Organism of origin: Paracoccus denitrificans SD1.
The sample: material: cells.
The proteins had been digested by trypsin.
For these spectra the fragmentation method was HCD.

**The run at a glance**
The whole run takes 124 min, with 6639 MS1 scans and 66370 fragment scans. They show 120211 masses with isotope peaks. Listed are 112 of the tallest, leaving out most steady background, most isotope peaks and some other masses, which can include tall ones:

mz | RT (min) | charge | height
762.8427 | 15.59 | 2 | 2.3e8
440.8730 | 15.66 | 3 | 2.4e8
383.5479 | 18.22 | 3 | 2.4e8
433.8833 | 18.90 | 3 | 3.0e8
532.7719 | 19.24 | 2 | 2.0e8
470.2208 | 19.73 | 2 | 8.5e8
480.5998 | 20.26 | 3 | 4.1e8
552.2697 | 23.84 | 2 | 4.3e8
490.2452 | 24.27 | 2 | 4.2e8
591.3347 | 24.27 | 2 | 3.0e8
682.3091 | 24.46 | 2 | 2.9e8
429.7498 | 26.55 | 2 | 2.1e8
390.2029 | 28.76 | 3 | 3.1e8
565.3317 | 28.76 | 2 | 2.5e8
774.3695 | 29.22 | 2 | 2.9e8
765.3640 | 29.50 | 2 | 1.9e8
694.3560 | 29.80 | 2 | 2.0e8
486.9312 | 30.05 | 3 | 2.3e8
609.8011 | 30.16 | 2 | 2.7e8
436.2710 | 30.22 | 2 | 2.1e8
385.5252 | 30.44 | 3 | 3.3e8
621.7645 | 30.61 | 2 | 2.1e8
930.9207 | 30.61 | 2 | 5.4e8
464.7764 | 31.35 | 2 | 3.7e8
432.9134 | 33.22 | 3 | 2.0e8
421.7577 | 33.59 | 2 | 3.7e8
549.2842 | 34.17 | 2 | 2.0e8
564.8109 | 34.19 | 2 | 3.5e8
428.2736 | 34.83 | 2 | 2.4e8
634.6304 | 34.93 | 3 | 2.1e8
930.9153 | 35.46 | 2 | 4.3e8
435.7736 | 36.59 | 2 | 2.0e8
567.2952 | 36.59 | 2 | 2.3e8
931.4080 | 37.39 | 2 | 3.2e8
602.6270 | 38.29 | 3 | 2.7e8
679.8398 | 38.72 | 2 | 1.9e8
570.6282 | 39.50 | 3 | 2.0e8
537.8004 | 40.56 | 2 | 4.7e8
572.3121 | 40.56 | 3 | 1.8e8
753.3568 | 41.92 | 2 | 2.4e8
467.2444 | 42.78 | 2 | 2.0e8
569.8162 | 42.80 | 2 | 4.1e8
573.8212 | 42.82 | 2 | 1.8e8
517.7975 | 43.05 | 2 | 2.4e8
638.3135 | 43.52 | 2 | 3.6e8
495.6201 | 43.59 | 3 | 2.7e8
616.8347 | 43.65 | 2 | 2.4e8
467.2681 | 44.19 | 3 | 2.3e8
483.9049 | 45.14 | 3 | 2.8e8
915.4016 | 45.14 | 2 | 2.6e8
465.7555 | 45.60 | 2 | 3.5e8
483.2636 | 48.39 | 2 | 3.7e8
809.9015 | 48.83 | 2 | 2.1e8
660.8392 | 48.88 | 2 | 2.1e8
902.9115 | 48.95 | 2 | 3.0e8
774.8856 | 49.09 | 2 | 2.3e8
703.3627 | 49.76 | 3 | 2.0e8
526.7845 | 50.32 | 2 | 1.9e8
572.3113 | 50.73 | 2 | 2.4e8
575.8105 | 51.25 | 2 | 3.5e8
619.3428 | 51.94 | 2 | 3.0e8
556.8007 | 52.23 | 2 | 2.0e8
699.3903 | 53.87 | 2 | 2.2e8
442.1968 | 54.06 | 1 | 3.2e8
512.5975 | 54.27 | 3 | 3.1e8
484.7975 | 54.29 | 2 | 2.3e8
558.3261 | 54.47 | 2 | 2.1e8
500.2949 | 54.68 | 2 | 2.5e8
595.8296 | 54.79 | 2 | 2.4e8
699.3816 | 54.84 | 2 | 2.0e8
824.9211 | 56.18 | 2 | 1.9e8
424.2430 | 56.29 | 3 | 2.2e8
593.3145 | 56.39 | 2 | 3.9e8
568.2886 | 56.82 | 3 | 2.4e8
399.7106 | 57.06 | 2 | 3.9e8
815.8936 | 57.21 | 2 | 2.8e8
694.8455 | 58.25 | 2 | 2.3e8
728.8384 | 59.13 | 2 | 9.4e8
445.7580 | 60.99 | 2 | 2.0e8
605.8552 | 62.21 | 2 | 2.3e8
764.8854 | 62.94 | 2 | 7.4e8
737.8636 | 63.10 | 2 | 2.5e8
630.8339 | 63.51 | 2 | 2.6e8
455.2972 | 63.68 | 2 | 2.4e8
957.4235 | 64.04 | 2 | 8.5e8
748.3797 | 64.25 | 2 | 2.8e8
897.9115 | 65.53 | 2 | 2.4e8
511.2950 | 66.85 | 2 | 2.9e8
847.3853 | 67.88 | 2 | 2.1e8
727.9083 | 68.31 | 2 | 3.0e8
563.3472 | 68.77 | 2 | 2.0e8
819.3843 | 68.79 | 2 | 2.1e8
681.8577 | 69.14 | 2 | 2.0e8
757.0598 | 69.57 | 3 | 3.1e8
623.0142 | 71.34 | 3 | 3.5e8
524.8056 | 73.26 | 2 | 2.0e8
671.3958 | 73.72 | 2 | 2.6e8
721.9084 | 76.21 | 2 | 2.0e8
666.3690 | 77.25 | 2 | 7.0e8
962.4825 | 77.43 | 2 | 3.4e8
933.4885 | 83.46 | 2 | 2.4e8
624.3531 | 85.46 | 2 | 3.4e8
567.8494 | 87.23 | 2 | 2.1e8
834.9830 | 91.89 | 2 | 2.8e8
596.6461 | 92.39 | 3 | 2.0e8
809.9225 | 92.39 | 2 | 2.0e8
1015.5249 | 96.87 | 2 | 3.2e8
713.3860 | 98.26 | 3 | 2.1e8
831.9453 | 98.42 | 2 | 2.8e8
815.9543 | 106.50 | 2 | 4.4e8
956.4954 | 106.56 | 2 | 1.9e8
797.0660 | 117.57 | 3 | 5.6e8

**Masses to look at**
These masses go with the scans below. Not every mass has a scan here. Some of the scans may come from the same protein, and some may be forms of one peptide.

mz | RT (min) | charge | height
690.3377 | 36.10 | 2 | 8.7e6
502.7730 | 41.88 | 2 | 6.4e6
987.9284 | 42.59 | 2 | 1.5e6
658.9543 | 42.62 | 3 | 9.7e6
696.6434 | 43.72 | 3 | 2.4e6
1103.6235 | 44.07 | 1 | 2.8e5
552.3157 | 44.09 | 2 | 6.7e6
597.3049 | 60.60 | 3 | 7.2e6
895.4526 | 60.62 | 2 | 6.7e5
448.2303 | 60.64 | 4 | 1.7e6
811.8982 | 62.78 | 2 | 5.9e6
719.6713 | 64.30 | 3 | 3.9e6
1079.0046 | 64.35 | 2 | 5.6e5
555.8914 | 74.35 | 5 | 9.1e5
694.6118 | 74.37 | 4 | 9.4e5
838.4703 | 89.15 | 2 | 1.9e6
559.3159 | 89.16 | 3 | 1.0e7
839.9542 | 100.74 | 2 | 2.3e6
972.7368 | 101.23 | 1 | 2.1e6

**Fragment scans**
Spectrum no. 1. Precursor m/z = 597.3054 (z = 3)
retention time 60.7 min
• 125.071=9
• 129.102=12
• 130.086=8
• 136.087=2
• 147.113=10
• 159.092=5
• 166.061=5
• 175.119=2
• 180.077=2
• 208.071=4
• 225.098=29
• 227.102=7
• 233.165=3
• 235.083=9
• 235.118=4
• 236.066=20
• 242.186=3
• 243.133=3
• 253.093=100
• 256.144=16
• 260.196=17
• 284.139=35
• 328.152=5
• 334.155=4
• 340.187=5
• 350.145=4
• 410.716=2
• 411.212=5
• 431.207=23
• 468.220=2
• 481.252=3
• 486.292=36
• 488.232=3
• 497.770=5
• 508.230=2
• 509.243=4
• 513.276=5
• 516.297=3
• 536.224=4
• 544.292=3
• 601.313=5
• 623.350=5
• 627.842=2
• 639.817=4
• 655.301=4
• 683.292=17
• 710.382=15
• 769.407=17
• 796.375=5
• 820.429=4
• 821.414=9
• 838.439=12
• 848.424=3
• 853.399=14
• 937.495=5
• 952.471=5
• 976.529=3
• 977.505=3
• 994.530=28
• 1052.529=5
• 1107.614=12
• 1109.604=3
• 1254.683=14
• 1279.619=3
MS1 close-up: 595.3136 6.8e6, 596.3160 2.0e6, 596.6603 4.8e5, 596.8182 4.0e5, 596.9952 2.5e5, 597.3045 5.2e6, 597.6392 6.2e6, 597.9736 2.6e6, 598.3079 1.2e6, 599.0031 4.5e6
Match: DHPWFIGVQSHPELK
Confidence: firm
Runners-up: none
From: CTP synthase (pyrG, A1B8D4)
Ion assignments: y1-18 (129.102); y1-17 (130.086); y1 (147.113); Imm-W (159.092); a2 (225.098); internal PE (227.102); b2-18 (235.083); internal HP (235.118); y2-18 (242.186); internal EL (243.133); b2 (253.093); internal PW-28 (256.144); y2 (260.196); internal PW (284.139); internal WF (334.155); internal PEL (340.187); b3 (350.145); y7-18^2 (410.716); y7-17^2 (411.212); internal PWF (431.207); y4 (486.292); y9^2 (497.770); a4 (508.230); y13^3 (513.276); b4 (536.224); internal PWFI (544.292); internal PWFIG (601.313); y5 (623.350); y11^2 (627.842); a5 (655.301); b5 (683.292); y6 (710.382); y13^2 (769.407); b6 (796.375); y7-18 (820.429); y7-17 (821.414); y7 (838.439); b7 (853.399); b8 (952.471); y9-17 (977.505); y9 (994.530); y10 (1107.614); y11 (1254.683)

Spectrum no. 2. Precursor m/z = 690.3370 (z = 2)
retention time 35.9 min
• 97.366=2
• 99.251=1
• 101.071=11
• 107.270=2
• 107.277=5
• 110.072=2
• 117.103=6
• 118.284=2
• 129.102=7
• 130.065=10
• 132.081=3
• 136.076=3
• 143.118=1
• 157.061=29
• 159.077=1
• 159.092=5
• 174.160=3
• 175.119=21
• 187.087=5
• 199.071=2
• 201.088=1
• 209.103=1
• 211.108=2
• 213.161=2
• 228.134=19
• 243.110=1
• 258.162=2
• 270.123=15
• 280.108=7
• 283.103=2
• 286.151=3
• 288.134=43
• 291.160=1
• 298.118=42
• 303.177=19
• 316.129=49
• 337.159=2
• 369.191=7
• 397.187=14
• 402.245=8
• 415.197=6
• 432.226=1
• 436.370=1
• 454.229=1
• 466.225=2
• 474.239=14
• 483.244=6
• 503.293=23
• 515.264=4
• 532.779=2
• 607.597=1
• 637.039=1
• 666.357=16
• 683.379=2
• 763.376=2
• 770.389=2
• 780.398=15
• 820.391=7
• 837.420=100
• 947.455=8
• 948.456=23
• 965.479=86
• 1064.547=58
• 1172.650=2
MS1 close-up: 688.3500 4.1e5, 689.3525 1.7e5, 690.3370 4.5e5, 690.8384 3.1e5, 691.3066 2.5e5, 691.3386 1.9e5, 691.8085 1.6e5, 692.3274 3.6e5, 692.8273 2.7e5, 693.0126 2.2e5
Match: EWVQGNYTVQR
Confidence: firm
Runners-up: none
From: CTP synthase (pyrG, A1B8D4)
Ion assignments: Imm-Q (101.071); Imm-Y (136.076); Imm-W (159.092); y1 (175.119); internal VQ (228.134); y2-17 (286.151); a2 (288.134); b2-18 (298.118); y2 (303.177); b2 (316.129); b3-18 (397.187); y3 (402.245); b3 (415.197); y8-18^2 (474.239); y8^2 (483.244); y4 (503.293); y9^2 (532.779); y5 (666.357); y6-17 (763.376); y6 (780.398); y7-17 (820.391); y7 (837.420); y8-17 (948.456); y8 (965.479); y9 (1064.547)

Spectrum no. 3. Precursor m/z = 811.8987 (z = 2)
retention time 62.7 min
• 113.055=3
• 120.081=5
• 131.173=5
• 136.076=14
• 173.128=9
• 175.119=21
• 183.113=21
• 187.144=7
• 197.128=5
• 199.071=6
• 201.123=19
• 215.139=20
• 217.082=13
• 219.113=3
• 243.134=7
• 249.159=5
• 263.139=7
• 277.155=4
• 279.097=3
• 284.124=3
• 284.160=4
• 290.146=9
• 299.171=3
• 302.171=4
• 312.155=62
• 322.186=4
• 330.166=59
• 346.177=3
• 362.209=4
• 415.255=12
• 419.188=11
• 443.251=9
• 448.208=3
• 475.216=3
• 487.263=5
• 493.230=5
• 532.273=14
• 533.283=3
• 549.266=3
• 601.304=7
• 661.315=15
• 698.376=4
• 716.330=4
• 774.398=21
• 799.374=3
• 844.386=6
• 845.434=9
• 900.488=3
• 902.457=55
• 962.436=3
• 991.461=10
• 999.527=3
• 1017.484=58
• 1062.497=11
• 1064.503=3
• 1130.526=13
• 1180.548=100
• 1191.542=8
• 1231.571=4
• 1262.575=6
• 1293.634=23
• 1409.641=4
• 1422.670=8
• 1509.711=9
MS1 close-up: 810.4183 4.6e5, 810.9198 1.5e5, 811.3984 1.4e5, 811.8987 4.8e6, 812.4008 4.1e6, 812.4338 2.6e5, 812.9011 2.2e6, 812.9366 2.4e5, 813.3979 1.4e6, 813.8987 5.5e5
Match: ISEIYDGALEIEDR
Confidence: firm
Runners-up: none
From: CTP synthase (pyrG, A1B8D4)
Ion assignments: Imm-Y (136.076); a2 (173.128); y1 (175.119); b2-18 (183.113); internal SE-18 (199.071); b2 (201.123); internal SE (217.082); internal EI (243.134); internal IY-28 (249.159); internal IY (277.155); internal YD (279.097); y2 (290.146); a3 (302.171); b3-18 (312.155); b3 (330.166); a4 (415.255); y3 (419.188); b4 (443.251); internal SEIY (493.230); y4 (532.273); y5 (661.315); y6 (774.398); y7 (845.434); y8 (902.457); y9 (1017.484); y10 (1180.548); y11 (1293.634); y12 (1422.670); y13 (1509.711)
Looks chimeric with: TLFAEAFQDNPGSAR [z=2] - b2 (215.139); b3 (362.209); y5 (487.263); y6 (601.304); y7 (716.330); y8 (844.386); y9 (991.461); y10 (1062.497); y11 (1191.542); y12 (1262.575); y13 (1409.641)

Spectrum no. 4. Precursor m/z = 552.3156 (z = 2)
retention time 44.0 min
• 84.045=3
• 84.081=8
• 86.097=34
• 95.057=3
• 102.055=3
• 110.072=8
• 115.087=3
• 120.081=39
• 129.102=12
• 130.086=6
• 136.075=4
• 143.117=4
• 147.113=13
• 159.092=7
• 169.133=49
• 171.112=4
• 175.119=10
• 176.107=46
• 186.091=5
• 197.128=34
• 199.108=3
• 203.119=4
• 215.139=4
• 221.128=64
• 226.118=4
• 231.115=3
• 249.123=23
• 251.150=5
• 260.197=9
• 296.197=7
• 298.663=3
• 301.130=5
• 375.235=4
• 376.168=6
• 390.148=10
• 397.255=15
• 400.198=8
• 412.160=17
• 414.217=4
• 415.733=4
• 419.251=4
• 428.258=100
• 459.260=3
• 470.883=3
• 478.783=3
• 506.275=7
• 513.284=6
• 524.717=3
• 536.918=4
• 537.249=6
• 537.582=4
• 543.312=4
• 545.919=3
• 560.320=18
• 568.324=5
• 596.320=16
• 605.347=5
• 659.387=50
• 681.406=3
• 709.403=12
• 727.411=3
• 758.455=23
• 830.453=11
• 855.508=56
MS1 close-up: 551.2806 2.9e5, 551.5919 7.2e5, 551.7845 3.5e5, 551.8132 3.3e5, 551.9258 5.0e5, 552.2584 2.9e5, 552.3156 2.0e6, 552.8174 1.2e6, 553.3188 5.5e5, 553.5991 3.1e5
Match: FTPVVYHLK
Confidence: firm
Runners-up: none
From: CTP synthase (pyrG, A1B8D4)
Ion assignments: Imm-K-17 (84.081); Imm-L/I (86.097); Imm-H (110.072); Imm-F (120.081); y1-18 (129.102); y1-17 (130.086); Imm-Y (136.075); y1 (147.113); internal PV-28 (169.133); internal TP-28 (171.112); internal PV (197.128); internal TP (199.108); a2 (221.128); b2-18 (231.115); b2 (249.123); internal HL (251.150); y2 (260.197); internal PVV (296.197); internal YH (301.130); y3 (397.255); internal VYH (400.198); internal YHL (414.217); y7^2 (428.258); internal PVVY (459.260); y8^2 (478.783); internal VYHL (513.284); prec-18^2 (543.312); y4 (560.320); internal PVVYH (596.320); y5 (659.387); internal PVVYHL (709.403); y6 (758.455); y7 (855.508)

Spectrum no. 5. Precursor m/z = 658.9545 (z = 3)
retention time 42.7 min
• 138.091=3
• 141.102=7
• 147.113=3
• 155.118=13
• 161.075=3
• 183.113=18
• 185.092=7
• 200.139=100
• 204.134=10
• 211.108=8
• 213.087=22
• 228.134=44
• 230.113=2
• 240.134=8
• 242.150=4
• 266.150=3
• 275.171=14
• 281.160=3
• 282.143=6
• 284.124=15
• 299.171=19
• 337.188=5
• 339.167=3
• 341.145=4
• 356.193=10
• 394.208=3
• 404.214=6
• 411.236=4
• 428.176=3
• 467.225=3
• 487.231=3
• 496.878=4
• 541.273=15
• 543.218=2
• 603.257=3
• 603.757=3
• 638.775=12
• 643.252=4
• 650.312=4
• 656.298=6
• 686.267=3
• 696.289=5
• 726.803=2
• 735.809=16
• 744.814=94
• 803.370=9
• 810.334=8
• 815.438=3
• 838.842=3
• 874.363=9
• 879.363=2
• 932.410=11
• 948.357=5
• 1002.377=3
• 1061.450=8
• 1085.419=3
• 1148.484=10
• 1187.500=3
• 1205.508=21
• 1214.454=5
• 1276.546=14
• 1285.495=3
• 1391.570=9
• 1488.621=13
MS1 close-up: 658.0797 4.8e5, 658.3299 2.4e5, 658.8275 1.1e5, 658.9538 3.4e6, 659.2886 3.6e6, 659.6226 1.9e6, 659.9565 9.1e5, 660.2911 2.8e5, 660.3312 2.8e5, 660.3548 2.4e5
Match: NLAGMPDAGSEEFDHEAGK
Confidence: firm
Runners-up: none
From: CTP synthase (pyrG, A1B8D4)
Ion assignments: y3^2 (138.091); y1 (147.113); internal PD-28 (185.092); a2 (200.139); y2 (204.134); b2-17 (211.108); internal PD (213.087); b2 (228.134); internal LAG (242.150); y3 (275.171); b3-18 (281.160); b3-17 (282.143); internal PDA (284.124); b3 (299.171); b4-17 (339.167); internal PDAG (341.145); b4 (356.193); y4 (404.214); internal PDAGS (428.176); b5 (487.231); y5 (541.273); y11^2 (603.257); y11^2 13C (603.757); y12^2 (638.775); y6 (656.298); y13^2 (696.289); y14-18^2 (735.809); y14^2 (744.814); y7 (803.370); y15^2 (810.334); y16^2 (838.842); y17^2 (874.363); y8 (932.410); y9 (1061.450); y10 (1148.484); y11-18 (1187.500); y11 (1205.508); y12 (1276.546); y13 (1391.570); y14 (1488.621)

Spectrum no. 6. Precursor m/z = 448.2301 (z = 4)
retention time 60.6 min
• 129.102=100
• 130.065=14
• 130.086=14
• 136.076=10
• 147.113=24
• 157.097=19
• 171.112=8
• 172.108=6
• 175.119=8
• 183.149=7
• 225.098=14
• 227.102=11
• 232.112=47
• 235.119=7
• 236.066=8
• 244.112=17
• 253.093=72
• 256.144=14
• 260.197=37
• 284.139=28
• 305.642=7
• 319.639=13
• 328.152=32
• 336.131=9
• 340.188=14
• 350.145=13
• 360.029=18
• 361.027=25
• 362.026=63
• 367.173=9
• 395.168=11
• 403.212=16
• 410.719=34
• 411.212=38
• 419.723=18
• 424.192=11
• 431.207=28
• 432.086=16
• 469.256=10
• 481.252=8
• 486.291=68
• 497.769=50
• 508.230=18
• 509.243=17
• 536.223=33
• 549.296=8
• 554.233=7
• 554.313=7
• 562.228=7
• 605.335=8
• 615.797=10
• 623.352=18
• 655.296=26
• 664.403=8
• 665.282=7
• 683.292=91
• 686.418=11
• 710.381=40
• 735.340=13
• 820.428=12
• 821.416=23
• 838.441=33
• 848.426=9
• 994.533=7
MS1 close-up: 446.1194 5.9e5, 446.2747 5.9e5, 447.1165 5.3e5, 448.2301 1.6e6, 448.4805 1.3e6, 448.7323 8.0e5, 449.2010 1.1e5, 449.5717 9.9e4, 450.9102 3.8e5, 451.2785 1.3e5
Same neutral mass as scan 1, at another charge and at about the same time. The peaks in common include that scan's y1, y2, y4, y5, y6, y7, y9 and y9^2.
Match: DHPWFIGVQSHPELK
Confidence: firm
Runners-up: none
From: CTP synthase (pyrG, A1B8D4)
Ion assignments: y1-18 (129.102); y1-17 (130.086); y1 (147.113); internal GV (157.097); internal IG (171.112); a2 (225.098); internal PE (227.102); internal HP (235.119); b2 (253.093); internal PW-28 (256.144); y2 (260.197); internal PW (284.139); internal PEL (340.188); b3 (350.145); y7-18^2 (410.719); y7-17^2 (411.212); y7^2 (419.723); internal PWF (431.207); y8^2 (469.256); y4 (486.291); y9^2 (497.769); a4 (508.230); b4 (536.223); y10^2 (554.313); y5-18 (605.335); y5 (623.352); a5 (655.296); b5-18 (665.282); b5 (683.292); y6 (710.381); y7-18 (820.428); y7-17 (821.416); y7 (838.441); y9 (994.533)

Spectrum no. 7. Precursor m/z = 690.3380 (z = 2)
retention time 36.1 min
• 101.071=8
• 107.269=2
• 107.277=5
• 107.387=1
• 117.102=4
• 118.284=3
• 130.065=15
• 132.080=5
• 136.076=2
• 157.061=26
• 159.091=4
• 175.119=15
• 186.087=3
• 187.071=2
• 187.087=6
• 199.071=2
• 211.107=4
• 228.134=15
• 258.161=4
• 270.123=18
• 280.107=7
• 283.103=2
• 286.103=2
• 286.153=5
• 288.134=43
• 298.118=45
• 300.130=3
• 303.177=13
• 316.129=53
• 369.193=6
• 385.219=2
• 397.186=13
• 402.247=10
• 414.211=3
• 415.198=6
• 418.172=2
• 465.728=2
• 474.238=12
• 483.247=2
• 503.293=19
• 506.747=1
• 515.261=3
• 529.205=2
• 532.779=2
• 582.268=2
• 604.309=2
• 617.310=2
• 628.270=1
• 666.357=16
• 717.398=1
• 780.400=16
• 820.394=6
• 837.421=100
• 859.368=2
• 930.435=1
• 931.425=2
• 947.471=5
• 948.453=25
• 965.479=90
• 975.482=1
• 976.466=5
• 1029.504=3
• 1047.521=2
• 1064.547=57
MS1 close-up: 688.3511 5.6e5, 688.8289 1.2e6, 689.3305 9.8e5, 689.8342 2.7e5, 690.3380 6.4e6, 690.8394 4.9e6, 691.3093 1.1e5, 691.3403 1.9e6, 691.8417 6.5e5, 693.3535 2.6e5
Same precursor as scan 2 and at about the same time. The peaks in common include scan 2's y4, y5, y6, y7, y8, y8^2, y9 and y9^2.
Match: EWVQGNYTVQR
Confidence: firm
Runners-up: none
From: CTP synthase (pyrG, A1B8D4)
Ion assignments: Imm-Q (101.071); Imm-Y (136.076); Imm-W (159.091); y1 (175.119); internal QG (186.087); internal VQ (228.134); y2-17 (286.153); a2 (288.134); b2-18 (298.118); internal QGN (300.130); y2 (303.177); b2 (316.129); y3-17 (385.219); b3-18 (397.186); y3 (402.247); internal WVQ (414.211); b3 (415.198); y8-18^2 (474.238); y8^2 (483.247); y4 (503.293); y9^2 (532.779); b5-18 (582.268); y10-17^2 (617.310); y5 (666.357); y6 (780.400); y7-17 (820.394); y7 (837.421); b7-18 (859.368); y8-18 (947.471); y8-17 (948.453); y8 (965.479); y9-17 (1047.521); y9 (1064.547)

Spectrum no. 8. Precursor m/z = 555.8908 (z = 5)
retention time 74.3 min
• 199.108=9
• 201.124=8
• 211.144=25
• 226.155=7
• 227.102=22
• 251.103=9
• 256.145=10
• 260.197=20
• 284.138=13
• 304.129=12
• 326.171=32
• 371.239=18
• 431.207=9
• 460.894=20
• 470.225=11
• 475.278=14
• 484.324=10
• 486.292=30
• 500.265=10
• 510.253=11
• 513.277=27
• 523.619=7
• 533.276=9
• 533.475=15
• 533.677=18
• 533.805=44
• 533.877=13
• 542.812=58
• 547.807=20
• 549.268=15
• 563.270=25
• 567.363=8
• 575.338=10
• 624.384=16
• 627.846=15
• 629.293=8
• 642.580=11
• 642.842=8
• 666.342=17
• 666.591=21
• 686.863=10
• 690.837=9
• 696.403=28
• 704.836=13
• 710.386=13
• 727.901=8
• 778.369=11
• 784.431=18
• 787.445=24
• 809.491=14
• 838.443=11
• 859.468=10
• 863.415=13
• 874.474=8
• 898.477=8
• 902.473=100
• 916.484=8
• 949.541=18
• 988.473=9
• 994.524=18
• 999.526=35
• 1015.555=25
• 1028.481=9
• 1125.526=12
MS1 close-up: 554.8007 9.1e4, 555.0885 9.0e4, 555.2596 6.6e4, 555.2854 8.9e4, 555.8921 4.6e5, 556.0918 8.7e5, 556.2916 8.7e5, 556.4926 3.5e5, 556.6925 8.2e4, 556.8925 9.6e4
Relative to scan 1, the neutral mass is about 985.52 Da heavier. The peaks in common include scan 1's y2, y4, y6, y7, y9, y11^2 and y13^3.
Match: LPEVVEYRDHPWFIGVQSHPELK
Confidence: good
Runners-up: none
From: CTP synthase (pyrG, A1B8D4)
Ion assignments: b2 (211.144); y2 (260.197); y4 (486.292); y13^3 (513.277); y22^5 (533.276); y22^5 13C (533.475); y22^5 13C2 (533.677); y22^5 13C3 (533.877); y11^2 (627.846); y6 (710.386); y7 (838.443); y9 (994.524)

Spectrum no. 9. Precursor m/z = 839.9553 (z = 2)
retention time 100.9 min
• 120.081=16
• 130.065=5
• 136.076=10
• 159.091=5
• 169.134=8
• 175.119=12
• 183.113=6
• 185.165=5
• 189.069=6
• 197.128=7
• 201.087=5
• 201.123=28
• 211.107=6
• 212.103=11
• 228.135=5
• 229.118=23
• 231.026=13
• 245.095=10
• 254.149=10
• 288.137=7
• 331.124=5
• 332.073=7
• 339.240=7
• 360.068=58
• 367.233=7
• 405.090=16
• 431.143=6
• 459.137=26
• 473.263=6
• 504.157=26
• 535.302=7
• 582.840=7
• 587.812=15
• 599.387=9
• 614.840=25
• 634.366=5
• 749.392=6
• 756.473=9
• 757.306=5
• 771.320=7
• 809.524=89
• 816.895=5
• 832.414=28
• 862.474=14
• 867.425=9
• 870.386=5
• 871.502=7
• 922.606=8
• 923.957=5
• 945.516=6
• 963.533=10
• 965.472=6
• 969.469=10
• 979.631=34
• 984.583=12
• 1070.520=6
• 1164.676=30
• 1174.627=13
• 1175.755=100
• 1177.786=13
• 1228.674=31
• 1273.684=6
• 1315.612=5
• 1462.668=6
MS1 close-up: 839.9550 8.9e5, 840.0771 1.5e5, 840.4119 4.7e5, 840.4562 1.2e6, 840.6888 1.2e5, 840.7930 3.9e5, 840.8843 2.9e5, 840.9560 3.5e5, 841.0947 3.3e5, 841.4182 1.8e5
Match: no confident match
Several fragments fit a peptide of similar m/z: EVIDTNLTGLFNMTHPVWSGMR [z=3] - y1 (175.119); b2 (229.118); y7 (832.414); y8 (969.469); y9 (1070.520); y11 (1315.612); y12 (1462.668)

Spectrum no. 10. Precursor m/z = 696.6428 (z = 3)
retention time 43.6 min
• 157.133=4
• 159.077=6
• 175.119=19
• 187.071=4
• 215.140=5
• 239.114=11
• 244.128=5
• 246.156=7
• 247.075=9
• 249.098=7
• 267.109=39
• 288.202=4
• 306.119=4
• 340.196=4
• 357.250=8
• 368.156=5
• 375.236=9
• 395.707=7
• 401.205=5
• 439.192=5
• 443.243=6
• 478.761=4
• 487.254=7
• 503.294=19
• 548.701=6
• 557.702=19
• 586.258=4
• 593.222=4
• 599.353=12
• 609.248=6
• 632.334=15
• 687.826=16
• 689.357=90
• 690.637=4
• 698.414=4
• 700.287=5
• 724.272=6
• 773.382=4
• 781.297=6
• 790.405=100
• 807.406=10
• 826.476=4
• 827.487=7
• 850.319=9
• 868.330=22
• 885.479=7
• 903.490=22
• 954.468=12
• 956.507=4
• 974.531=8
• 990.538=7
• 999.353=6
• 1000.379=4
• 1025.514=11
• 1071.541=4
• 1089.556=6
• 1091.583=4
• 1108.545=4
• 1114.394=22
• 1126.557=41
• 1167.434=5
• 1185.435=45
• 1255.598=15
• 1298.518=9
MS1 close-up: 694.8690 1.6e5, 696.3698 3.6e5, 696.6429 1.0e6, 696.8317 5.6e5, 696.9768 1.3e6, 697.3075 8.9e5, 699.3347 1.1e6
Match: no peptide assigned

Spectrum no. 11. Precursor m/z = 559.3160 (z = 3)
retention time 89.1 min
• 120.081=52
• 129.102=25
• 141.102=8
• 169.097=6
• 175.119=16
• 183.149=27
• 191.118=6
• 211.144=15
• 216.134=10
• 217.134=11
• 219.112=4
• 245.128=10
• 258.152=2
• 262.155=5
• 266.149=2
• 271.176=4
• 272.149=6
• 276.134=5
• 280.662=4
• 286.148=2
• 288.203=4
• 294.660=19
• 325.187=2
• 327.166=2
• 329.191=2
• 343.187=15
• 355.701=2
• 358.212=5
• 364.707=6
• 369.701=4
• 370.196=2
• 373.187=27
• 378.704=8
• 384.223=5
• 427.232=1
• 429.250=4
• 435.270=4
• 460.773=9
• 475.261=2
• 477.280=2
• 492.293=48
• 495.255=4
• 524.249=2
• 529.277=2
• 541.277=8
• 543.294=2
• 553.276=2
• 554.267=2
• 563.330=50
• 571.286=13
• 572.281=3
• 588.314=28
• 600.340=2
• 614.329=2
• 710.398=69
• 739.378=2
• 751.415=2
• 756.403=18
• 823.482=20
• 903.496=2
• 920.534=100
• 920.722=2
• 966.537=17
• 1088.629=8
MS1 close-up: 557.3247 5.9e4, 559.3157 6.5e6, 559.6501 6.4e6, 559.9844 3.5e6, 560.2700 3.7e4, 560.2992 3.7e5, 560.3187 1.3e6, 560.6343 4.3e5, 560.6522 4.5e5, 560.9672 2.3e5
Match: SKPFQPAPLFAGFIR
Confidence: firm
Runners-up: none
From: CTP synthase (pyrG, A1B8D4)
Ion assignments: Imm-F (120.081); internal PA-28 (141.102); internal PA (169.097); y1 (175.119); internal PL-28 (183.149); internal FA-28 (191.118); internal PL (211.144); b2 (216.134); internal PF-28 (217.134); internal FA (219.112); internal PF (245.128); internal PAP (266.149); y2-17 (271.176); internal FQ (276.134); b5-17^2 (286.148); y2 (288.203); b5^2 (294.660); b6^2 (343.187); y6^2 (355.701); internal PLF (358.212); b7-18^2 (369.701); b7-17^2 (370.196); internal PFQ (373.187); b7^2 (378.704); b8^2 (427.232); internal APLF (429.250); y3 (435.270); y8^2 (460.773); y4-17 (475.261); y4 (492.293); internal PFQPA (541.277); y5 (563.330); b5-17 (571.286); b5 (588.314); y6 (710.398); b7-17 (739.378); b14^2 (751.415); b7 (756.403); y7 (823.482); y8 (920.534); b9 (966.537); y10 (1088.629)

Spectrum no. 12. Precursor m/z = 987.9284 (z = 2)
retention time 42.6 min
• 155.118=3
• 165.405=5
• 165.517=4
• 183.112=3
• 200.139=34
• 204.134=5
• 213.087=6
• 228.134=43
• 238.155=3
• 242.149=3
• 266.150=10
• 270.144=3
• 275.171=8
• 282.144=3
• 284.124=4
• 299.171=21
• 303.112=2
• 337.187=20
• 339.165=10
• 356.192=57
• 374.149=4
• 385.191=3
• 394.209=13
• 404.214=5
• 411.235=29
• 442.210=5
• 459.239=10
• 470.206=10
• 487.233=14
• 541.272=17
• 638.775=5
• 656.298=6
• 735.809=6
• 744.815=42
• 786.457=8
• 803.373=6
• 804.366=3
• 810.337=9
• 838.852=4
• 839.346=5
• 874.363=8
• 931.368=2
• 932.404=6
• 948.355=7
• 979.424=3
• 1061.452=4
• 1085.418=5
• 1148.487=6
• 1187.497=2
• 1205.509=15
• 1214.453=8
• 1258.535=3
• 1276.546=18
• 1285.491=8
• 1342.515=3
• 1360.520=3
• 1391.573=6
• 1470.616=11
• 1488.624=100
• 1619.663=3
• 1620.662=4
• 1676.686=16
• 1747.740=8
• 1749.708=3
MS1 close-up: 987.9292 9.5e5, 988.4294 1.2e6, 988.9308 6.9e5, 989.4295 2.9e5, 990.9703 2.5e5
The same neutral mass as scan 5, at another charge and at about the same time. The peaks in common include that scan's y12, y12^2, y13, y14, y14^2, y15^2, y16^2 and y17^2.
Match: NLAGMPDAGSEEFDHEAGK
Confidence: firm
Runners-up: none
From: CTP synthase (pyrG, A1B8D4)
Ion assignments: a2 (200.139); y2 (204.134); internal PD (213.087); b2 (228.134); internal LAG (242.149); y3 (275.171); b3-17 (282.144); internal PDA (284.124); b3 (299.171); b4-17 (339.165); b4 (356.192); y4 (404.214); a5 (459.239); b5-17 (470.206); b5 (487.233); y5 (541.272); y12^2 (638.775); y6 (656.298); y14-18^2 (735.809); y14^2 (744.815); y7 (803.373); y15^2 (810.337); y16^2 (838.852); y16^2 13C (839.346); y17^2 (874.363); y8 (932.404); prec-17^2 (979.424); y9 (1061.452); y10 (1148.487); y11-18 (1187.497); y11 (1205.509); y12-18 (1258.535); y12 (1276.546); y13 (1391.573); y14-18 (1470.616); y14 (1488.624); y15 (1619.663); y15 13C (1620.662); y16 (1676.686)

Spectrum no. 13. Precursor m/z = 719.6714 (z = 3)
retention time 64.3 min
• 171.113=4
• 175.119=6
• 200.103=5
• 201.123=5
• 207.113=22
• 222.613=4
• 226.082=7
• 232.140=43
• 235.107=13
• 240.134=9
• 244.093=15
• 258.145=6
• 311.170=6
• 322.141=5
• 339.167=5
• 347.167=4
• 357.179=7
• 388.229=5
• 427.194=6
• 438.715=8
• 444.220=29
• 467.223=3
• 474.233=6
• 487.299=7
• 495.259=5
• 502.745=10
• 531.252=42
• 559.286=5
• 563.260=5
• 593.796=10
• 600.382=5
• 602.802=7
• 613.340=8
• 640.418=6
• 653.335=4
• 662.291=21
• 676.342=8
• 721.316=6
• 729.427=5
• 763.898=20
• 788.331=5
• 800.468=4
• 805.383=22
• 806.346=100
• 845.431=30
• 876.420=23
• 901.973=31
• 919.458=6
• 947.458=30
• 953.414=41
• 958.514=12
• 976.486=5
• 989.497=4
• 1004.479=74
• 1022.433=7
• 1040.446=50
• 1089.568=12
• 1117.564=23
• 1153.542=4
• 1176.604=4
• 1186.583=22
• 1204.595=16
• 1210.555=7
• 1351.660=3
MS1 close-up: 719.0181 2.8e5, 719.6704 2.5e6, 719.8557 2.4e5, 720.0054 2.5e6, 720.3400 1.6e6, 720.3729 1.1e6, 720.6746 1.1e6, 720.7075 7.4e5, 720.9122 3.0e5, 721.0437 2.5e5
Match: YRDQLEAAGLSFSGMSPDGR
Confidence: firm
Runners-up: none
From: CTP synthase (pyrG, A1B8D4)
Ion assignments: internal GL (171.113); y1 (175.119); internal AAG (200.103); internal LS (201.123); internal SF-28 (207.113); y4^2 (222.613); y2 (232.140); internal SF (235.107); internal GLS-18 (240.134); internal DQ (244.093); internal GLS (258.145); internal SFS (322.141); y3 (347.167); internal DQL (357.179); y4-17 (427.194); b7^2 (438.715); y4 (444.220); b8^2 (474.233); b9^2 (502.745); y5 (531.252); b10^2 (559.286); b4 (563.260); b11-18^2 (593.796); b11^2 (602.802); y6 (662.291); b5 (676.342); y8-18 (788.331); b6 (805.383); y8 (806.346); b7 (876.420); a8 (919.458); b8 (947.458); y9 (953.414); a9 (976.486); b9 (1004.479); y10-18 (1022.433); y10 (1040.446); a10 (1089.568); b10 (1117.564); a11 (1176.604); b11-18 (1186.583); b11 (1204.595); y12 (1210.555); b12 (1351.660)

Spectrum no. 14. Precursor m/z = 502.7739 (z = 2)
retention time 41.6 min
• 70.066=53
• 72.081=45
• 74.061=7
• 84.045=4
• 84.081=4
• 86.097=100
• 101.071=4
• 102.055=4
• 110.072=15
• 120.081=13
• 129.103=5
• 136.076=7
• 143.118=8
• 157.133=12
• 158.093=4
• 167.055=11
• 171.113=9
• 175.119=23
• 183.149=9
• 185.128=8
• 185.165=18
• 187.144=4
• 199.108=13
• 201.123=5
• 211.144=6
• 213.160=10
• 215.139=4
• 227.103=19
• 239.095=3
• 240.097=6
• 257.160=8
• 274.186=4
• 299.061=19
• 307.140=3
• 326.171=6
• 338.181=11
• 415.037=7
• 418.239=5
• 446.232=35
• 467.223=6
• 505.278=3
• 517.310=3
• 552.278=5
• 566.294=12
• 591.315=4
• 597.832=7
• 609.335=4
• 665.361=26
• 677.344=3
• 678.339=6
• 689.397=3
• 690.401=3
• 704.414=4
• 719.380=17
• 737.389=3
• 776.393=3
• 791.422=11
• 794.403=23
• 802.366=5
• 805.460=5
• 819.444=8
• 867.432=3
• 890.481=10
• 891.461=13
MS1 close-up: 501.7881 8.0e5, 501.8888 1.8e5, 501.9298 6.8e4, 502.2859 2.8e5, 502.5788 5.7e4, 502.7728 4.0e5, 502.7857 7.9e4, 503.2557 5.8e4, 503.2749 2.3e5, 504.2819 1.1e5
Match: LPEVVEYR
Confidence: firm
Runners-up: none
From: CTP synthase (pyrG, A1B8D4)
Ion assignments: Imm-P (70.066); Imm-V (72.081); Imm-E-18 (84.045); Imm-L/I (86.097); Imm-E (102.055); Imm-Y (136.076); y1-17 (158.093); y1 (175.119); a2 (183.149); internal PE-28 (199.108); b2 (211.144); internal PE (227.103); internal PEV (326.171); y2 (338.181); y7^2 (446.232); y3 (467.223); y4 (566.294); y5 (665.361); y6-18 (776.393); y6 (794.403); y7 (891.461)

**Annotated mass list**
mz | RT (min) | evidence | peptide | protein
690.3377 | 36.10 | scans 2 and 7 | EWVQGNYTVQR | pyrG
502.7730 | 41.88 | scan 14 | LPEVVEYR | pyrG
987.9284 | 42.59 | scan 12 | NLAGMPDAGSEEFDHEAGK | pyrG
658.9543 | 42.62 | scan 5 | NLAGMPDAGSEEFDHEAGK | pyrG
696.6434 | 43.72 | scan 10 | unassigned | -
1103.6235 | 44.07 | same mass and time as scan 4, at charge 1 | FTPVVYHLK | pyrG
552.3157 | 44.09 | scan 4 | FTPVVYHLK | pyrG
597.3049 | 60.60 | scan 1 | DHPWFIGVQSHPELK | pyrG
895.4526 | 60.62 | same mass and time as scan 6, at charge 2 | DHPWFIGVQSHPELK | pyrG
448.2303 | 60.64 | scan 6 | DHPWFIGVQSHPELK | pyrG
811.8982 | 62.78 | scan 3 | ISEIYDGALEIEDR | pyrG
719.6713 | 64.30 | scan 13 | YRDQLEAAGLSFSGMSPDGR | pyrG
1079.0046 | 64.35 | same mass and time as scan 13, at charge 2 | YRDQLEAAGLSFSGMSPDGR | pyrG
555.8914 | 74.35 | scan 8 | LPEVVEYRDHPWFIGVQSHPELK | pyrG
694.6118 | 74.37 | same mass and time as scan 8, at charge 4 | LPEVVEYRDHPWFIGVQSHPELK | pyrG
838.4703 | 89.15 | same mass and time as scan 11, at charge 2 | SKPFQPAPLFAGFIR | pyrG
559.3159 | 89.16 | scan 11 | SKPFQPAPLFAGFIR | pyrG
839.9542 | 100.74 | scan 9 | unassigned | -
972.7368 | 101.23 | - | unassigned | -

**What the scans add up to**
- Scans 1, 2, 3, 4, 5, 6, 7, 8, 11, 12, 13 and 14: 9 peptides of CTP synthase (pyrG, A1B8D4). These scans cover residues 392-410, 413-432, 457-470 and 481-538 of its 547 residues.